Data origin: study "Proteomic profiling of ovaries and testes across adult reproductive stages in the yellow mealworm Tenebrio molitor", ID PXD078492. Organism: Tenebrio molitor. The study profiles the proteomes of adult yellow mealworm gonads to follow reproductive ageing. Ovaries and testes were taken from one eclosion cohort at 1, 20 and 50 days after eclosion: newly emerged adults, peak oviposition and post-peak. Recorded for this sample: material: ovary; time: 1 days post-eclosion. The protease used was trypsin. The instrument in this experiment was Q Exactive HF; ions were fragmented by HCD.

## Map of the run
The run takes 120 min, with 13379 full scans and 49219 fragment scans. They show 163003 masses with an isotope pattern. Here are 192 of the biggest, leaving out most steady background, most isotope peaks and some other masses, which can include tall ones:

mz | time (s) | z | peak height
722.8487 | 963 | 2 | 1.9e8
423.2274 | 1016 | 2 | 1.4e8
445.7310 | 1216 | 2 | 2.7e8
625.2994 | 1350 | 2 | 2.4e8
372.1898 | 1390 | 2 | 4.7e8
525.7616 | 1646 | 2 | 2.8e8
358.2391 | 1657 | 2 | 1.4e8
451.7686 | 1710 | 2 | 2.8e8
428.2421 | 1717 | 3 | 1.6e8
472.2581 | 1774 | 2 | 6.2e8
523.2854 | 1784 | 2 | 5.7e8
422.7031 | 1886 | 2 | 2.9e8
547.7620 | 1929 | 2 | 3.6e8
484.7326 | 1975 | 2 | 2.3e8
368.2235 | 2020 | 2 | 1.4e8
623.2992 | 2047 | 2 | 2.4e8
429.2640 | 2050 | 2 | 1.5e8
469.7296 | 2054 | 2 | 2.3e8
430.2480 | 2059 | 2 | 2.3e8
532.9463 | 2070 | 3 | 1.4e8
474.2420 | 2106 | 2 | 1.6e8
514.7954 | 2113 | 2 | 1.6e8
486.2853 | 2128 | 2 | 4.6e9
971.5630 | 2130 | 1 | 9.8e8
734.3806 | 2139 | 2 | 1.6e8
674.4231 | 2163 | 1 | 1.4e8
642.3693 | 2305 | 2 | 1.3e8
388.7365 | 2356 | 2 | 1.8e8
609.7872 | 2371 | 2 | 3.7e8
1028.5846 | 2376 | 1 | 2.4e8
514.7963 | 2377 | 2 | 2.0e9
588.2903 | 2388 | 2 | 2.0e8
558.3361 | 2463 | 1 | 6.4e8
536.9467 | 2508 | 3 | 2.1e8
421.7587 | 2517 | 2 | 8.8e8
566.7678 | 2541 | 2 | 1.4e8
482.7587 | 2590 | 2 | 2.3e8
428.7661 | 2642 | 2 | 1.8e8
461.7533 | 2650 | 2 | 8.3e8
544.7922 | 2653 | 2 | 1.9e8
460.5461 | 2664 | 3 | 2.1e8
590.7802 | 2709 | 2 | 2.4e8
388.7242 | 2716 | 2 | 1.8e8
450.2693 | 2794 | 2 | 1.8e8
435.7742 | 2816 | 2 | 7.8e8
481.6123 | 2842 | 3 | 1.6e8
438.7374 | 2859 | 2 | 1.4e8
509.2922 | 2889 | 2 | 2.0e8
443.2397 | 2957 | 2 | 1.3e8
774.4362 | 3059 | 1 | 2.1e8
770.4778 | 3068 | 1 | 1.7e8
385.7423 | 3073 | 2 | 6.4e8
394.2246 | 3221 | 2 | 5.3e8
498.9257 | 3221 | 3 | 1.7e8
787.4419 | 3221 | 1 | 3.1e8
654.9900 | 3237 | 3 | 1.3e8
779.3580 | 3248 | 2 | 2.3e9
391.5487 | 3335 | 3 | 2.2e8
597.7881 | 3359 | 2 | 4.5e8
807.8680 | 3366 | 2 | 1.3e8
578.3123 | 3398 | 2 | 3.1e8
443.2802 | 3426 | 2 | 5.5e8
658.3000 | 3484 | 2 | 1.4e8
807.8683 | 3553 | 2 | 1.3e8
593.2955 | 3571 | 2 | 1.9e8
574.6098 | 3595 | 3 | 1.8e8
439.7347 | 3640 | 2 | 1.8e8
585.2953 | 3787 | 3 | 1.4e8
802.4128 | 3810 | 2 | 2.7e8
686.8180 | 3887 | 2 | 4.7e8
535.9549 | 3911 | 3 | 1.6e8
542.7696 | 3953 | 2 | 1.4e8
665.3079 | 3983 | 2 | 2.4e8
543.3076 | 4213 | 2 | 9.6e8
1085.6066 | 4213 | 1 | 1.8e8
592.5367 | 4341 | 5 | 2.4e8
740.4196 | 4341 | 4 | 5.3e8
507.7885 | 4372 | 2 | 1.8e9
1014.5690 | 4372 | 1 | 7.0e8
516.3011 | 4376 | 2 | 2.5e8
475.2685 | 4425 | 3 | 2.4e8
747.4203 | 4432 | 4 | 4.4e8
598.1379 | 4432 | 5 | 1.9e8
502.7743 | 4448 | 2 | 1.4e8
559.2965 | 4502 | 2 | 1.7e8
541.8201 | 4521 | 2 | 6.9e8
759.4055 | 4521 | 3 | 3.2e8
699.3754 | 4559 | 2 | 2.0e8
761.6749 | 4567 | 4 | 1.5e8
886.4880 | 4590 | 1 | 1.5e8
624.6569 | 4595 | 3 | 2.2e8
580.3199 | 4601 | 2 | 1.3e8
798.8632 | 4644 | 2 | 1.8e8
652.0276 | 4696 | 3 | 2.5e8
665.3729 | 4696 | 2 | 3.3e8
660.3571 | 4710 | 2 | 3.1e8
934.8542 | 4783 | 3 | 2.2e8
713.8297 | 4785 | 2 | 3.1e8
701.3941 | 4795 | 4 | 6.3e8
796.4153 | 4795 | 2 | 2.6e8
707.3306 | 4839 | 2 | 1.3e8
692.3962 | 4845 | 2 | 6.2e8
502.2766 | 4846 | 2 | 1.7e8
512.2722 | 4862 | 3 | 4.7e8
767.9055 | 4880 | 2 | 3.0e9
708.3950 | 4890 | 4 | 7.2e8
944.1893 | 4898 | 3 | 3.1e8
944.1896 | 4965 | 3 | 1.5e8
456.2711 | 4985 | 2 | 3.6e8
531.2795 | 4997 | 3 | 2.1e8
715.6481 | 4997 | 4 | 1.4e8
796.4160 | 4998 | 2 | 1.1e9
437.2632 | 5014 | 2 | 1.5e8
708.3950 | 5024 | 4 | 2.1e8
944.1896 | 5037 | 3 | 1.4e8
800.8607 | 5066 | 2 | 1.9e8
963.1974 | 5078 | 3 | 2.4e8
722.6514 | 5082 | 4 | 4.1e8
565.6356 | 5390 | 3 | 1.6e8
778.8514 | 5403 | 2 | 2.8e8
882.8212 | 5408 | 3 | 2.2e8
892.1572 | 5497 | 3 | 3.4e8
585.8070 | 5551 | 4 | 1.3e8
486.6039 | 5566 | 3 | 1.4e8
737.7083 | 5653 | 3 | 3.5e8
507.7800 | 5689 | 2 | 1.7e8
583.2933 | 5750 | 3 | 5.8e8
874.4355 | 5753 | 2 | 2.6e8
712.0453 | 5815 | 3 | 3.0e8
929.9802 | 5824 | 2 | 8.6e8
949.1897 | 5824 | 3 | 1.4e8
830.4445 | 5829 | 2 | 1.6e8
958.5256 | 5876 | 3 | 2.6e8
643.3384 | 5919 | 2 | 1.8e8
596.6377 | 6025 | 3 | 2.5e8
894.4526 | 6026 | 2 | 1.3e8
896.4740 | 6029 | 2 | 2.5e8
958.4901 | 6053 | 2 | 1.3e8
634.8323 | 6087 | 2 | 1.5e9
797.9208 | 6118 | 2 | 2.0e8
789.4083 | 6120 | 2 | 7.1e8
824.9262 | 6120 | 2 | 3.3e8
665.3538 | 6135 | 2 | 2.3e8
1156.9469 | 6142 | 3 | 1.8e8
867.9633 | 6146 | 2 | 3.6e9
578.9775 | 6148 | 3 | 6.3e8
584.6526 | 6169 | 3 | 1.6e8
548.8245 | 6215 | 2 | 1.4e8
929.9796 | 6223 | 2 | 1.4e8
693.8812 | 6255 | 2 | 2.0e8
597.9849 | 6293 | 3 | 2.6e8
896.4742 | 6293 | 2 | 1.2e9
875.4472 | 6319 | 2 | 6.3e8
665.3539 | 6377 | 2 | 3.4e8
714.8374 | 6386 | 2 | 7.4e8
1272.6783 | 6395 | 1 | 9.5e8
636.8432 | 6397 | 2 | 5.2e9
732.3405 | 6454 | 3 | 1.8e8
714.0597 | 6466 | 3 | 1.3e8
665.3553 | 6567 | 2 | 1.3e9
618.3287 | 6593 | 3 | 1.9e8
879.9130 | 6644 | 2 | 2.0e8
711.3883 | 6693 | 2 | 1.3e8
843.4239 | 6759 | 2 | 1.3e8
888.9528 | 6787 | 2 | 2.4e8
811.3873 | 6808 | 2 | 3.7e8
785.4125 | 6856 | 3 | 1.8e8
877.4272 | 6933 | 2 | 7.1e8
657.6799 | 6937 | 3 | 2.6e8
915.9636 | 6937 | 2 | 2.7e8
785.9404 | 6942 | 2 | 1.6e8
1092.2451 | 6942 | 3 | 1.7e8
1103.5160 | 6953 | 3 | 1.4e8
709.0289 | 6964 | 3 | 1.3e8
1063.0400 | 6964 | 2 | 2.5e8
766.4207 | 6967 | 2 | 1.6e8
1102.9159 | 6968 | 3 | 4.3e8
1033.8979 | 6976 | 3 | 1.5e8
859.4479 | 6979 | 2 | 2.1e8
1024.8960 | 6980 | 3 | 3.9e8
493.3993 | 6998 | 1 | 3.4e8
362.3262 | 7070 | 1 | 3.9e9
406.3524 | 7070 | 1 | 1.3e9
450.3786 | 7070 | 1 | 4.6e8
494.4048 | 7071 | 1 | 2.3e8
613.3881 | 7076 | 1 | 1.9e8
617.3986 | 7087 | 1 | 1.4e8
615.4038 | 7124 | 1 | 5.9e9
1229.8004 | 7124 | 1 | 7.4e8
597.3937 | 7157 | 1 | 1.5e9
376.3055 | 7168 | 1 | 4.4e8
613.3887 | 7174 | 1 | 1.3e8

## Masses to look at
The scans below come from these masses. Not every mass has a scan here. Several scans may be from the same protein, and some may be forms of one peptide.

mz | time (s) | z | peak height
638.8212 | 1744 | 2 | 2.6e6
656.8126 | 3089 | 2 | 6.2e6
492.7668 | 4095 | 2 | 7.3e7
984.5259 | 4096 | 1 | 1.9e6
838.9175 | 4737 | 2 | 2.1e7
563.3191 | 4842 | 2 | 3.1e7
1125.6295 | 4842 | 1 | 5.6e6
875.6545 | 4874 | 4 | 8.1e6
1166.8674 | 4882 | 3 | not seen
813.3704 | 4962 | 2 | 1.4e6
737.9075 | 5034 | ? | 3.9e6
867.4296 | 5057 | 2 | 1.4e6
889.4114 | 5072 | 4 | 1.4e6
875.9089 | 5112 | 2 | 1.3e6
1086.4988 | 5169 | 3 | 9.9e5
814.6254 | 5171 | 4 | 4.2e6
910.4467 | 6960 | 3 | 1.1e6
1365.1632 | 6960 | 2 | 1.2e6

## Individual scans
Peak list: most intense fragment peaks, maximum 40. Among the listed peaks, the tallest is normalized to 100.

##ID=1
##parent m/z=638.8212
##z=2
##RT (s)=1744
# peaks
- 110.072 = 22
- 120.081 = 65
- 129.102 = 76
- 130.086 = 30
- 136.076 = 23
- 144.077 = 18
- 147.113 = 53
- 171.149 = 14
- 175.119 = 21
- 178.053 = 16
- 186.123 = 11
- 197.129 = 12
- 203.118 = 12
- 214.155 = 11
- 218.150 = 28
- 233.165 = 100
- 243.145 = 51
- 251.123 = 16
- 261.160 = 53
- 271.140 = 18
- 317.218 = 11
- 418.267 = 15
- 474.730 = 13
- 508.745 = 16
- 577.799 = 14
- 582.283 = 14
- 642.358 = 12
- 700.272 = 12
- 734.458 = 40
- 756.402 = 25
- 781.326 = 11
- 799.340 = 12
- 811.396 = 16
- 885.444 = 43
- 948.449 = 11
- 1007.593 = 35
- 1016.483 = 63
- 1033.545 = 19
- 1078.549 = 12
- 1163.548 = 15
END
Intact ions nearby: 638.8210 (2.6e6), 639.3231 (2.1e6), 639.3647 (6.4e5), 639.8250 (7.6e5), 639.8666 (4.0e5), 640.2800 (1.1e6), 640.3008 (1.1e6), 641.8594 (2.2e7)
ID: IFMENSHTVAK [confident]
Identified fragments: imm(H) (110.072), imm(F) (120.081), y1-H2O+ (129.102), y1-NH3+ (130.086), y1+ (147.113), y2+ (218.150), a2+ (233.165), b2+ (261.160), y3+ (317.218), y4+ (418.267), y9++ (508.745), y10++ (582.283), y6+ (642.358), y7+ (756.402), y8+ (885.444), y9+ (1016.483), y10+ (1163.548)

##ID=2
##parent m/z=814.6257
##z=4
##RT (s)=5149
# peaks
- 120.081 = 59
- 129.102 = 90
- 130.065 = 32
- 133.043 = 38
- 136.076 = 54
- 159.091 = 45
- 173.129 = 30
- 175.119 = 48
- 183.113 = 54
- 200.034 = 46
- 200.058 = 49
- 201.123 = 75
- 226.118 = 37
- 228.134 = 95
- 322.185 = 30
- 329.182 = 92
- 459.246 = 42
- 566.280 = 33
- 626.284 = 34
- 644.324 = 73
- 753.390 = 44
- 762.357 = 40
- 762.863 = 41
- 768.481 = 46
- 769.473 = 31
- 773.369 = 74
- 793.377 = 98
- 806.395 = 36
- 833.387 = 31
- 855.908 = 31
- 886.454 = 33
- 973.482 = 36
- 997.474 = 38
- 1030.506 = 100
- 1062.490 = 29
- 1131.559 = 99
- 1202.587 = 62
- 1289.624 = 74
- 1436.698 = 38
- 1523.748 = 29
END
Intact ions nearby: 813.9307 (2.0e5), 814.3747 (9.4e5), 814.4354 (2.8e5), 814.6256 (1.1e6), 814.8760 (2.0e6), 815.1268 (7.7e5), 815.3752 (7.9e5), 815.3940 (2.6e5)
ID: GAVTPVKDQGQC(cam)GSC(cam)WSFSATGSLEGQHFR at M+1 [confident]
Identified fragments: imm(F) (120.081), imm(C(cam)) (133.043), imm(W) (159.091), internal VT-CO (173.129), y1+ (175.119), internal VT-H2O (183.113), internal VT (201.123), b3+ (228.134), y2+ (322.185), b4+ (329.182), y3+ (459.246), y10++ (566.280), y5+ (644.324), y14++ (762.357), y14++ isotope (762.863), y6+ (773.369), y7+ (886.454), y8+ (973.482), y9+ (1030.506), y10+ (1131.559), y11+ (1202.587), y12+ (1289.624), y13+ (1436.698)

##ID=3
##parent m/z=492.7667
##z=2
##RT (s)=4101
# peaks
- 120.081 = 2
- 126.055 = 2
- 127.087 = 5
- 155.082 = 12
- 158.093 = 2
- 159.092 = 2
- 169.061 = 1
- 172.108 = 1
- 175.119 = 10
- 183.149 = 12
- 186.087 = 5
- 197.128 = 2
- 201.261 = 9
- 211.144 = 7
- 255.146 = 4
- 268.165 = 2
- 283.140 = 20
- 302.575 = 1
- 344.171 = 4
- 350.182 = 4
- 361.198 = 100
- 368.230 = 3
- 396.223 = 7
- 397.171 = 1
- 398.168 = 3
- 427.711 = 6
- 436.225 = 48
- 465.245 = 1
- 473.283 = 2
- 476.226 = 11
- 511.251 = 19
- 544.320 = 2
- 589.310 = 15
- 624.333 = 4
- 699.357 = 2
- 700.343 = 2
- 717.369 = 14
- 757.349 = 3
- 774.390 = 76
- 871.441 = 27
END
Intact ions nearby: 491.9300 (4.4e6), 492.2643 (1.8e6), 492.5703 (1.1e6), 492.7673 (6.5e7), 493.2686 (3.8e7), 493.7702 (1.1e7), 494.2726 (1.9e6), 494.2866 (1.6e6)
ID: LPGQIDWR [confident]
Identified fragments: internal PG-CO (127.087), internal PG (155.082), y1-NH3+ (158.093), imm(W) (159.092), y1+ (175.119), a2+ (183.149), internal GQ (186.087), b2+ (211.144), b3+ (268.165), internal PGQ (283.140), y2-NH3+ (344.171), y5-H2O++ (350.182), y2+ (361.198), a4+ (368.230), b4+ (396.223), y7-NH3++ (427.711), y7++ (436.225), y3+ (476.226), internal PGQID (511.251), y4+ (589.310), b6+ (624.333), y5-H2O+ (699.357), y5-NH3+ (700.343), y5+ (717.369), y6+ (774.390), y7+ (871.441)

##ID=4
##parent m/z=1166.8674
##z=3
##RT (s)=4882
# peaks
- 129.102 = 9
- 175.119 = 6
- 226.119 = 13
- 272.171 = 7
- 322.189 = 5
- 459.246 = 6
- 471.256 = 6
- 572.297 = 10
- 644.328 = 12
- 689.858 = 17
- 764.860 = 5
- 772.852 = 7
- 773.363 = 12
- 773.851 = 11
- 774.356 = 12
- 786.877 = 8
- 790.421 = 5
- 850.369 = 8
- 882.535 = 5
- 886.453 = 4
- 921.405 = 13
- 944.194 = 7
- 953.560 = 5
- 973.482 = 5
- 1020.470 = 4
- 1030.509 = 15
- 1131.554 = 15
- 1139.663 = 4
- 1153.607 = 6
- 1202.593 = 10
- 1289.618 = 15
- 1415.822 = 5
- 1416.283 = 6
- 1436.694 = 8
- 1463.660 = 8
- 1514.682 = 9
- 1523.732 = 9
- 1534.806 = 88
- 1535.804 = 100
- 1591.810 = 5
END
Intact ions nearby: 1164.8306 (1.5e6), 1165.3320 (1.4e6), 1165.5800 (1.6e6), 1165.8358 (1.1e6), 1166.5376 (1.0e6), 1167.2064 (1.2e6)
ID: DKGAVTPVKDQGQC(cam)GSC(cam)WSFSATGSLEGQHFR at M+1 [tentative] or DKGAVTPVKDQGQ(deam)C(cam)GSC(cam)WSFSATGSLEGQHFR [doubtful] or DKGAVTPVKDQ(deam)GQC(cam)GSC(cam)WSFSATGSLEGQHFR [doubtful]
Identified fragments (best match): y1+ (175.119), b2-H2O+ (226.119), y2+ (322.189), y3+ (459.246), b5+ (471.256), b6+ (572.297), y5+ (644.328), y6+ (773.363), y7+ (886.453), y8+ (973.482), y9+ (1030.509), y10+ (1131.554), y11+ (1202.593), y12+ (1289.618), y13+ (1436.694), y26++ (1463.660), y14+ (1523.732)

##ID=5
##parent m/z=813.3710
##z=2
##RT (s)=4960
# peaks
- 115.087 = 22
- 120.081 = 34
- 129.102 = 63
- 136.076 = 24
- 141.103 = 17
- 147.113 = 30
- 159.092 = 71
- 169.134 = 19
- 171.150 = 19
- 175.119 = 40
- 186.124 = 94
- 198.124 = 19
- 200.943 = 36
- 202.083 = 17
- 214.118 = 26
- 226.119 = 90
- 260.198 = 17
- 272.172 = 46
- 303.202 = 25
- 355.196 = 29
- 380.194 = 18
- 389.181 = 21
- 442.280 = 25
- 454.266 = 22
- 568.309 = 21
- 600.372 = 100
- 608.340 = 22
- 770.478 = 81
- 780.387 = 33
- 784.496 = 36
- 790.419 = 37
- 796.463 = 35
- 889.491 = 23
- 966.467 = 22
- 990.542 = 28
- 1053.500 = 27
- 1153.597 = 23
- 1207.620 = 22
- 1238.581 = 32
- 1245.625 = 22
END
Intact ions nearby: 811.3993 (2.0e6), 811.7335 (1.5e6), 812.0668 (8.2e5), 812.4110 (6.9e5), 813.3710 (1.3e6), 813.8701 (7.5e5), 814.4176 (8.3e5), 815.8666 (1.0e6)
ID: NSWGQSWGDQGYIK [confident]
Identified fragments: y1-H2O+ (129.102), imm(Y) (136.076), y1+ (147.113), imm(W) (159.092), b2+ (202.083), y2+ (260.198), y5+ (608.340), y7+ (780.387), y8+ (966.467), y9+ (1053.500), y11+ (1238.581)

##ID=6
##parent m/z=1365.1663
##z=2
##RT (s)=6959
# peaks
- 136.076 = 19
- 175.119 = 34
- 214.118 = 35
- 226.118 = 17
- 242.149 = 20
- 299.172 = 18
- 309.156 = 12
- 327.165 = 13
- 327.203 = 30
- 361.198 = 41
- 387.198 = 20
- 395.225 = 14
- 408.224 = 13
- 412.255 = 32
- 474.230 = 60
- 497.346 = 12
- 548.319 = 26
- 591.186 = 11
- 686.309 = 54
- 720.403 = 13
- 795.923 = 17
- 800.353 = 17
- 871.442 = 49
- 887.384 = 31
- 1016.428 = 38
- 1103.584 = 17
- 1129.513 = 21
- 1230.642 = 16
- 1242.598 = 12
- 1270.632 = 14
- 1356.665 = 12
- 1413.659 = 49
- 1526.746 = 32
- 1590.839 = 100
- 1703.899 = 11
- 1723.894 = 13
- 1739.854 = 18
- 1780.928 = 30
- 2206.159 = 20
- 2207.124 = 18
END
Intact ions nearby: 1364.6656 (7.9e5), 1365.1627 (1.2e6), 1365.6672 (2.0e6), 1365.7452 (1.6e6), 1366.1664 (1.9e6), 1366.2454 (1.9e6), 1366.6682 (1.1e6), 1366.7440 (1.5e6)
ID: SGESDDSVTFLPPANVQLPGQIDWR at M+1 [fairly confident]
Identified fragments: y1+ (175.119), internal GQI (299.172), y2+ (361.198), b6+ (591.186), y14++ (795.923), y7+ (871.442), y14+ (1590.839)

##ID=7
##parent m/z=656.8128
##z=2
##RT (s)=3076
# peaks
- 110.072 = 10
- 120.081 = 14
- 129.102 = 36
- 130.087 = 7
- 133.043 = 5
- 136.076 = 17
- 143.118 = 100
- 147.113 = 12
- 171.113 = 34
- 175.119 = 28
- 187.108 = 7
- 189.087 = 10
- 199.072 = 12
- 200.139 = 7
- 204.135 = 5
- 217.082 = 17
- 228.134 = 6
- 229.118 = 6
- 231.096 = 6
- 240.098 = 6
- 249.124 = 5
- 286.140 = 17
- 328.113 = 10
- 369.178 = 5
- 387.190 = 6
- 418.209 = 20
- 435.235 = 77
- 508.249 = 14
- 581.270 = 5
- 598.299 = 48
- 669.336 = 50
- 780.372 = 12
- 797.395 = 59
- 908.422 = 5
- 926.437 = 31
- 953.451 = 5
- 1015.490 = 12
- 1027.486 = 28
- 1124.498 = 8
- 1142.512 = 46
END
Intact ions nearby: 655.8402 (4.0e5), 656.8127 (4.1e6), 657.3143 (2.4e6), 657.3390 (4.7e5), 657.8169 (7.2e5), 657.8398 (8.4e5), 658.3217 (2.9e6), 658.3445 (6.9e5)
ID: GIDTEQAYPYR [confident]
Identified fragments: imm(Y) (136.076), a2+ (143.118), b2+ (171.113), y1+ (175.119), internal DT-CO (189.087), internal DT-H2O (199.072), internal DT (217.082), internal ID (229.118), internal TE (231.096), b3+ (286.140), b4-H2O+ (369.178), b4+ (387.190), y3-NH3+ (418.209), y3+ (435.235), y4-NH3+ (581.270), y4+ (598.299), y5+ (669.336), y6-NH3+ (780.372), y6+ (797.395), y7-H2O+ (908.422), y7+ (926.437), y8+ (1027.486), y9-H2O+ (1124.498), y9+ (1142.512)

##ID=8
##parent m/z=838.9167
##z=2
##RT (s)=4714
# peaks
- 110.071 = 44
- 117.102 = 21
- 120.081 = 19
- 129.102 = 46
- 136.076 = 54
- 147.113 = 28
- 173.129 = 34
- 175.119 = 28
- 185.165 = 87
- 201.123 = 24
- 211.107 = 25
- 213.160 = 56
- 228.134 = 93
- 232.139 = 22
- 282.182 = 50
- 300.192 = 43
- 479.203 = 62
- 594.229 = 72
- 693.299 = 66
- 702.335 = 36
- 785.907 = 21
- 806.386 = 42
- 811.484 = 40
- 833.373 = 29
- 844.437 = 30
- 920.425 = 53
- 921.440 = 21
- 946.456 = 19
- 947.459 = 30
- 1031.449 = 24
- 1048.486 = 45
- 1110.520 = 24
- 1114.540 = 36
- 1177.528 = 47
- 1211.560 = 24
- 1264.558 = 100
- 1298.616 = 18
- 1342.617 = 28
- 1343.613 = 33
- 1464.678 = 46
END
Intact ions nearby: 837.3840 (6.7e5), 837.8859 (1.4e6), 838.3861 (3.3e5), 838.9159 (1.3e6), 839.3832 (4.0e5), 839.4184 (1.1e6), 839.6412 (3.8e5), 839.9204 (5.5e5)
ID: LVSLSEQNLVDC(cam)SGR [confident]
Identified fragments: internal SL-CO (173.129), y1+ (175.119), a2+ (185.165), internal SL (201.123), b2+ (213.160), internal NL (228.134), y2+ (232.139), b3-H2O+ (282.182), b3+ (300.192), y4+ (479.203), y5+ (594.229), y6+ (693.299), y7+ (806.386), y8+ (920.425), y9-NH3+ (1031.449), y9+ (1048.486), y10+ (1177.528), y11+ (1264.558), y13+ (1464.678)

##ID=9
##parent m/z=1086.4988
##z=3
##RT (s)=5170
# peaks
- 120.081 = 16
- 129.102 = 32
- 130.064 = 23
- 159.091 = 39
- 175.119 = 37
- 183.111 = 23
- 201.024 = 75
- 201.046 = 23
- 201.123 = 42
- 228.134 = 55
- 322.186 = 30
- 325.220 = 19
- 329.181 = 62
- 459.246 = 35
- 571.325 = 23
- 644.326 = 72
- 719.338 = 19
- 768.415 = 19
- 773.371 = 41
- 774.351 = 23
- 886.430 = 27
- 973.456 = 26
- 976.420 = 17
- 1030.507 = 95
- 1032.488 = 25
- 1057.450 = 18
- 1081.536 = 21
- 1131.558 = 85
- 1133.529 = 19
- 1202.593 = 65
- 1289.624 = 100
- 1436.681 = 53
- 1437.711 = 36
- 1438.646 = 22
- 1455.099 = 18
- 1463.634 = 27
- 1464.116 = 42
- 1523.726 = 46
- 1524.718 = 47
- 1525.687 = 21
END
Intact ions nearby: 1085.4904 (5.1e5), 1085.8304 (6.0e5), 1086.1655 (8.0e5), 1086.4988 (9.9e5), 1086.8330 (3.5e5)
ID: GAVTPVKDQGQC(cam)GSC(cam)WSFSATGSLEGQHFR at M+3 [fairly confident]
Identified fragments: imm(F) (120.081), imm(W) (159.091), y1+ (175.119), internal VT-H2O (183.111), internal VT (201.123), b3+ (228.134), y2+ (322.186), b4+ (329.181), y3+ (459.246), y5+ (644.326), y6+ (773.371), y9+ (1030.507), y10+ (1131.558), y11+ (1202.593), y12+ (1289.624), y13+ (1436.681), y14+ (1523.726), y14+ isotope (1524.718)

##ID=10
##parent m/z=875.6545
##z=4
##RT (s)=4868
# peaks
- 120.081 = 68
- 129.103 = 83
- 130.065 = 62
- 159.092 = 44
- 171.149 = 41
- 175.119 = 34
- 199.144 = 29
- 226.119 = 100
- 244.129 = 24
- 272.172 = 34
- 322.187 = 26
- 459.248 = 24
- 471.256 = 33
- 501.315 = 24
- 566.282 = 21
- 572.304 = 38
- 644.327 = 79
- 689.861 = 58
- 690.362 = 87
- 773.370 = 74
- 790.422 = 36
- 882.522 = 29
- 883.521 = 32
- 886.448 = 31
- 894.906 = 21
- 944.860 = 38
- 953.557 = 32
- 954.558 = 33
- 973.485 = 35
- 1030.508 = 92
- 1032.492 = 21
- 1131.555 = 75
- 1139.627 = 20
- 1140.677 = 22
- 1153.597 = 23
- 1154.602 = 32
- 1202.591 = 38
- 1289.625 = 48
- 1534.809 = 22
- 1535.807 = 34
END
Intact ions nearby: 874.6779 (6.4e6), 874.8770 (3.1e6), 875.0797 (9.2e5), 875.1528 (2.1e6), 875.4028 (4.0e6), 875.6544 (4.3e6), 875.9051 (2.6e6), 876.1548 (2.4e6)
ID: DKGAVTPVKDQGQC(cam)GSC(cam)WSFSATGSLEGQHFR at M+2 [fairly confident]
Identified fragments: imm(F) (120.081), imm(W) (159.092), y1+ (175.119), b2-H2O+ (226.119), b2+ (244.129), y2+ (322.187), y3+ (459.248), b5+ (471.256), y10++ (566.282), b6+ (572.304), y5+ (644.327), y6+ (773.370), y7+ (886.448), b17++ (894.906), y8+ (973.485), y9+ (1030.508), y10+ (1131.555), y11+ (1202.591), y12+ (1289.625)

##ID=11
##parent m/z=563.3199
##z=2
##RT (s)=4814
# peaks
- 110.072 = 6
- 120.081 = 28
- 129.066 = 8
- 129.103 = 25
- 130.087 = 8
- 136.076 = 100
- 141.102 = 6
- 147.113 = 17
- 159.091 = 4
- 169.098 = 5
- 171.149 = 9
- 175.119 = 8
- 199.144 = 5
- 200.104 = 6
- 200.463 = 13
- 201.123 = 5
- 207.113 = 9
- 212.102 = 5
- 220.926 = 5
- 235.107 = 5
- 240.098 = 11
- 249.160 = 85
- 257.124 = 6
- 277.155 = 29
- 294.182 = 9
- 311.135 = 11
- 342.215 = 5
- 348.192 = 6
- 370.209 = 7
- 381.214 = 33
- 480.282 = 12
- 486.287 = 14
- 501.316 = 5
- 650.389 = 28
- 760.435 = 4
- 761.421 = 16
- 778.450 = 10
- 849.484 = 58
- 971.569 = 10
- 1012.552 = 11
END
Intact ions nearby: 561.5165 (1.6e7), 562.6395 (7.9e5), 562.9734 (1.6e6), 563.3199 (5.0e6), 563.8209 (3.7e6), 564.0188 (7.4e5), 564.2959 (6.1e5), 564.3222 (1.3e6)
ID: LYAQGLVSFK [confident]
Identified fragments: imm(F) (120.081), y1-H2O+ (129.103), y1-NH3+ (130.087), imm(Y) (136.076), y1+ (147.113), internal AQ (200.104), internal YA-CO (207.113), internal YA (235.107), a2+ (249.160), internal AQG (257.124), b2+ (277.155), y2+ (294.182), b3+ (348.192), internal AQGL (370.209), y3+ (381.214), y4+ (480.282), y6+ (650.389), y7-H2O+ (760.435), y7-NH3+ (761.421), y7+ (778.450), y8+ (849.484), y9+ (1012.552)

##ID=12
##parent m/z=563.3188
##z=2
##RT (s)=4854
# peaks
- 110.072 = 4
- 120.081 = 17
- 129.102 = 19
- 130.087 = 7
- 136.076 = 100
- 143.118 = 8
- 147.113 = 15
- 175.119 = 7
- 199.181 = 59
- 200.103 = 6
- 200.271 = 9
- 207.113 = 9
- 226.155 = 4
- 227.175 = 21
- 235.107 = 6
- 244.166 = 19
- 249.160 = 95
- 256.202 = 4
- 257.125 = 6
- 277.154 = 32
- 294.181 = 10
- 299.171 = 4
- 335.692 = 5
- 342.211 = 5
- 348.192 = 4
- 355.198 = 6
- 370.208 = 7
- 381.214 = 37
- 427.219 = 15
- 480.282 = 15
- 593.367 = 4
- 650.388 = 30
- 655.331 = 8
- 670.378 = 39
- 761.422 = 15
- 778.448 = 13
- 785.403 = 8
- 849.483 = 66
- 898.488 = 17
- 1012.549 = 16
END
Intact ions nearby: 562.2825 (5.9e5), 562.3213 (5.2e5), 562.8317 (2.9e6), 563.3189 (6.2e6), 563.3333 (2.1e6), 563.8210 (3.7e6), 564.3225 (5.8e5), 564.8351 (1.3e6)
Same precursor as scan 11. Recurring here: that scan's y1+, y2+, y3+, y4+, y6+, y7+, y8+ and y9+.
ID: LYAQGLVSFK [confident]
Identified fragments: imm(F) (120.081), y1-H2O+ (129.102), y1-NH3+ (130.087), imm(Y) (136.076), y1+ (147.113), internal AQ (200.103), internal YA-CO (207.113), internal YA (235.107), a2+ (249.160), internal AQG (257.125), b2+ (277.154), y2+ (294.181), internal QGL (299.171), b3+ (348.192), internal AQGL (370.208), y3+ (381.214), y4+ (480.282), y5+ (593.367), y6+ (650.388), y7-NH3+ (761.422), y7+ (778.448), y8+ (849.483), y9+ (1012.549)

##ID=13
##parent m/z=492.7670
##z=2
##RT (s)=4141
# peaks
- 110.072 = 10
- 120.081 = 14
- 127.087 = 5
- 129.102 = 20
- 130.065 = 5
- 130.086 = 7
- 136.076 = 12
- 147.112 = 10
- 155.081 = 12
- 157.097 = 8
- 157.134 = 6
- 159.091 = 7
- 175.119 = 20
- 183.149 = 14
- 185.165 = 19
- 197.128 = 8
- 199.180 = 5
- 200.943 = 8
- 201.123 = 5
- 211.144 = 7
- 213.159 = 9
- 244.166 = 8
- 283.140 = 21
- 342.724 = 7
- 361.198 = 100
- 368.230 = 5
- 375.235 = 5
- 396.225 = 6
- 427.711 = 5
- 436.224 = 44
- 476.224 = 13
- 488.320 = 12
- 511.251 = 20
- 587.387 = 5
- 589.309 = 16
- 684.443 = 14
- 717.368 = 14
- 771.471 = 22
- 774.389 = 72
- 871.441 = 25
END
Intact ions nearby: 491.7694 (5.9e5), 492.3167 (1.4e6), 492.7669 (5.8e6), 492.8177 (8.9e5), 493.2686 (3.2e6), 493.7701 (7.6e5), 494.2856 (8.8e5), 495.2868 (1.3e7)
Same precursor as scan 3. Recurring here: scan 3's y1+, y2+, y3+, y4+, y5+, y6+, y7+ and y7++.
ID: LPGQIDWR [confident]
Identified fragments: internal PG-CO (127.087), internal PG (155.081), imm(W) (159.091), y1+ (175.119), a2+ (183.149), b2+ (211.144), internal PGQ (283.140), y2+ (361.198), a4+ (368.230), b4+ (396.225), y7-NH3++ (427.711), y7++ (436.224), y3+ (476.224), internal PGQID (511.251), y4+ (589.309), y5+ (717.368), y6+ (774.389), y7+ (871.441)

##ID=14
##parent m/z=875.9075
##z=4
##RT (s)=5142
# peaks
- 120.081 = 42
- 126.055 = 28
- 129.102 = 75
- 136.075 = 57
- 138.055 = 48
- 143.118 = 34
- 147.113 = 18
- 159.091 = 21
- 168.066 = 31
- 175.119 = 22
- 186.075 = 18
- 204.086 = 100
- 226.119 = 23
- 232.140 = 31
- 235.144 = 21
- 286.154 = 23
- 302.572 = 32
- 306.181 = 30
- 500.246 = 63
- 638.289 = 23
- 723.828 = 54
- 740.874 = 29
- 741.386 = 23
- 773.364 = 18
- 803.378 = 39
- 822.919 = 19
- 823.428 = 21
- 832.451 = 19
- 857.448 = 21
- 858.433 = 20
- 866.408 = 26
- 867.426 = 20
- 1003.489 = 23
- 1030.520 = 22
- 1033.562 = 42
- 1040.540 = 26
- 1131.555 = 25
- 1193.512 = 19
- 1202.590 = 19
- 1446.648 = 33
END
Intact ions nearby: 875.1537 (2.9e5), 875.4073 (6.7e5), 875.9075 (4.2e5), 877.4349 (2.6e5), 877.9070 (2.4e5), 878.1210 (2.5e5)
ID: DKGAVTPVKDQGQC(cam)GSC(cam)WSFSATGSLEGQHFR at M+3 [tentative]
Identified fragments: imm(F) (120.081), imm(W) (159.091), y1+ (175.119), b2-H2O+ (226.119), y6+ (773.364), y10+ (1131.555), y11+ (1202.590)

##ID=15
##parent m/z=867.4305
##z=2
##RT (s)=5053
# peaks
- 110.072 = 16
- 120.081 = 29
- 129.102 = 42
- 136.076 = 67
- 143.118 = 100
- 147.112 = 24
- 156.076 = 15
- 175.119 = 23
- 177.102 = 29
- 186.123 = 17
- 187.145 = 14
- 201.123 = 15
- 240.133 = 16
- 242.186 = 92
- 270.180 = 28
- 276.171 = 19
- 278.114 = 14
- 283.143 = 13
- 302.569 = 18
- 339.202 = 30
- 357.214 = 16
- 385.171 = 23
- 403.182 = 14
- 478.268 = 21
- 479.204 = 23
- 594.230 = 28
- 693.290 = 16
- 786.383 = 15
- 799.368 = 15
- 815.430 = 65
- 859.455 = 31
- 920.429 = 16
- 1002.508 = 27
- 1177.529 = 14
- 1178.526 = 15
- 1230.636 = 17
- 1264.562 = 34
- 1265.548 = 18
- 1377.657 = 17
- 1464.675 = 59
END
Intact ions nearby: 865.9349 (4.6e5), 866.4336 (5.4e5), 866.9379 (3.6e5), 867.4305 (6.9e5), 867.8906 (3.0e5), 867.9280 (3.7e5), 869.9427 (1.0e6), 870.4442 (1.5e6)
Against scan 8, this peptide measures about 57.03 Da heavier. Shared peaks include scan 8's y1+, y4+, y5+, y8+, y10+, y11+ and y13+. Moved by the same mass: scan 8's b2+ to 270.180, b3+ to 357.214.
ID: (cam)-LVSLSEQNLVDC(cam)SGR [tentative]
Identified fragments: a1+ (143.118), y1+ (175.119), internal SL (201.123), a2+ (242.186), b2+ (270.180), b3-H2O+ (339.202), b3+ (357.214), y4+ (479.204), y5+ (594.230), y8+ (920.429), y10+ (1177.529), y10+ isotope (1178.526), y11+ (1264.562), y13+ (1464.675)

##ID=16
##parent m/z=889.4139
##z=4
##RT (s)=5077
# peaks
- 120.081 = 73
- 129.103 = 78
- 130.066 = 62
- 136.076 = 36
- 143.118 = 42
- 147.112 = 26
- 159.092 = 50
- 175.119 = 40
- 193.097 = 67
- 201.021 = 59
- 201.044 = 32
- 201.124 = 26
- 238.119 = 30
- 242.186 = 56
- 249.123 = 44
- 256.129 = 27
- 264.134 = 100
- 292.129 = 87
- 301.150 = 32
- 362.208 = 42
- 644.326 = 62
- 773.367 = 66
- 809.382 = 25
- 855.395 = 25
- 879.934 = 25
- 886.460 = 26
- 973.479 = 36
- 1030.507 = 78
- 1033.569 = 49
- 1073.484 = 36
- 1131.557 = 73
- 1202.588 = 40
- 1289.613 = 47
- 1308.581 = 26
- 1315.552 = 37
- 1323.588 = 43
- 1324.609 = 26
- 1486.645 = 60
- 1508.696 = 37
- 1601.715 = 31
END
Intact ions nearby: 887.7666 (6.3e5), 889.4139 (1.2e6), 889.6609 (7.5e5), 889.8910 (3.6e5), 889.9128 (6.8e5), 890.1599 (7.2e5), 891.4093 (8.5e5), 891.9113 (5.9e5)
ID: no reliable match

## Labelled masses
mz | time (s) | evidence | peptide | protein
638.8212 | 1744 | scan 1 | IFMENSHTVAK | C1 family cathepsin L2 (Q7YXL4)
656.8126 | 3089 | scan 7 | GIDTEQAYPYR | a variant or close relative of C1 family cathepsin L2 (Q7YXL4)
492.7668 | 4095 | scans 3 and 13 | LPGQIDWR | C1 family cathepsin L2 (Q7YXL4)
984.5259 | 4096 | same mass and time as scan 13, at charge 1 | LPGQIDWR | C1 family cathepsin L2 (Q7YXL4)
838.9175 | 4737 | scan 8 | LVSLSEQNLVDC(cam)SGR | a variant or close relative of C1 family cathepsin L2 (Q7YXL4)
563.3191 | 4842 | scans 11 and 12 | LYAQGLVSFK | C1 family cathepsin L2 (Q7YXL4)
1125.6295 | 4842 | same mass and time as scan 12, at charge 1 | LYAQGLVSFK | C1 family cathepsin L2 (Q7YXL4)
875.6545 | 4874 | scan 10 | DKGAVTPVKDQGQC(cam)GSC(cam)WSFSATGSLEGQHFR at M+2 | C1 family cathepsin L2 (Q7YXL4)
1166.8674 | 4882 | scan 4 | DKGAVTPVKDQGQC(cam)GSC(cam)WSFSATGSLEGQHFR at M+1 (modification uncertain) | C1 family cathepsin L2 (Q7YXL4)
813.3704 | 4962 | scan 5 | NSWGQSWGDQGYIK | a variant or close relative of C1 family cathepsin L2 (Q7YXL4)
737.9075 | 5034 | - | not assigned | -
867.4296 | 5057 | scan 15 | (cam)-LVSLSEQNLVDC(cam)SGR (uncertain) | a variant or close relative of C1 family cathepsin L2 (Q7YXL4), if the peptide is right
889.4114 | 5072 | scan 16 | not assigned | -
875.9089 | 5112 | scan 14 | DKGAVTPVKDQGQC(cam)GSC(cam)WSFSATGSLEGQHFR at M+3 (uncertain) | C1 family cathepsin L2 (Q7YXL4), if the peptide is right
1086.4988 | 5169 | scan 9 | GAVTPVKDQGQC(cam)GSC(cam)WSFSATGSLEGQHFR at M+3 | C1 family cathepsin L2 (Q7YXL4)
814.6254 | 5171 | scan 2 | GAVTPVKDQGQC(cam)GSC(cam)WSFSATGSLEGQHFR at M+1 | C1 family cathepsin L2 (Q7YXL4)
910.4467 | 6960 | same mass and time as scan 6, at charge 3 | SGESDDSVTFLPPANVQLPGQIDWR at M+1 | C1 family cathepsin L2 (Q7YXL4)
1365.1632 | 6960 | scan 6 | SGESDDSVTFLPPANVQLPGQIDWR at M+1 | C1 family cathepsin L2 (Q7YXL4)

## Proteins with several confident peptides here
- Scans 1, 2, 3, 4, 5, 6, 7, 8, 9, 10, 11, 12 and 13: 9 peptides of C1 family cathepsin L2 (Q7YXL4) or of its close relatives. Scans 14 and 15 may belong here too.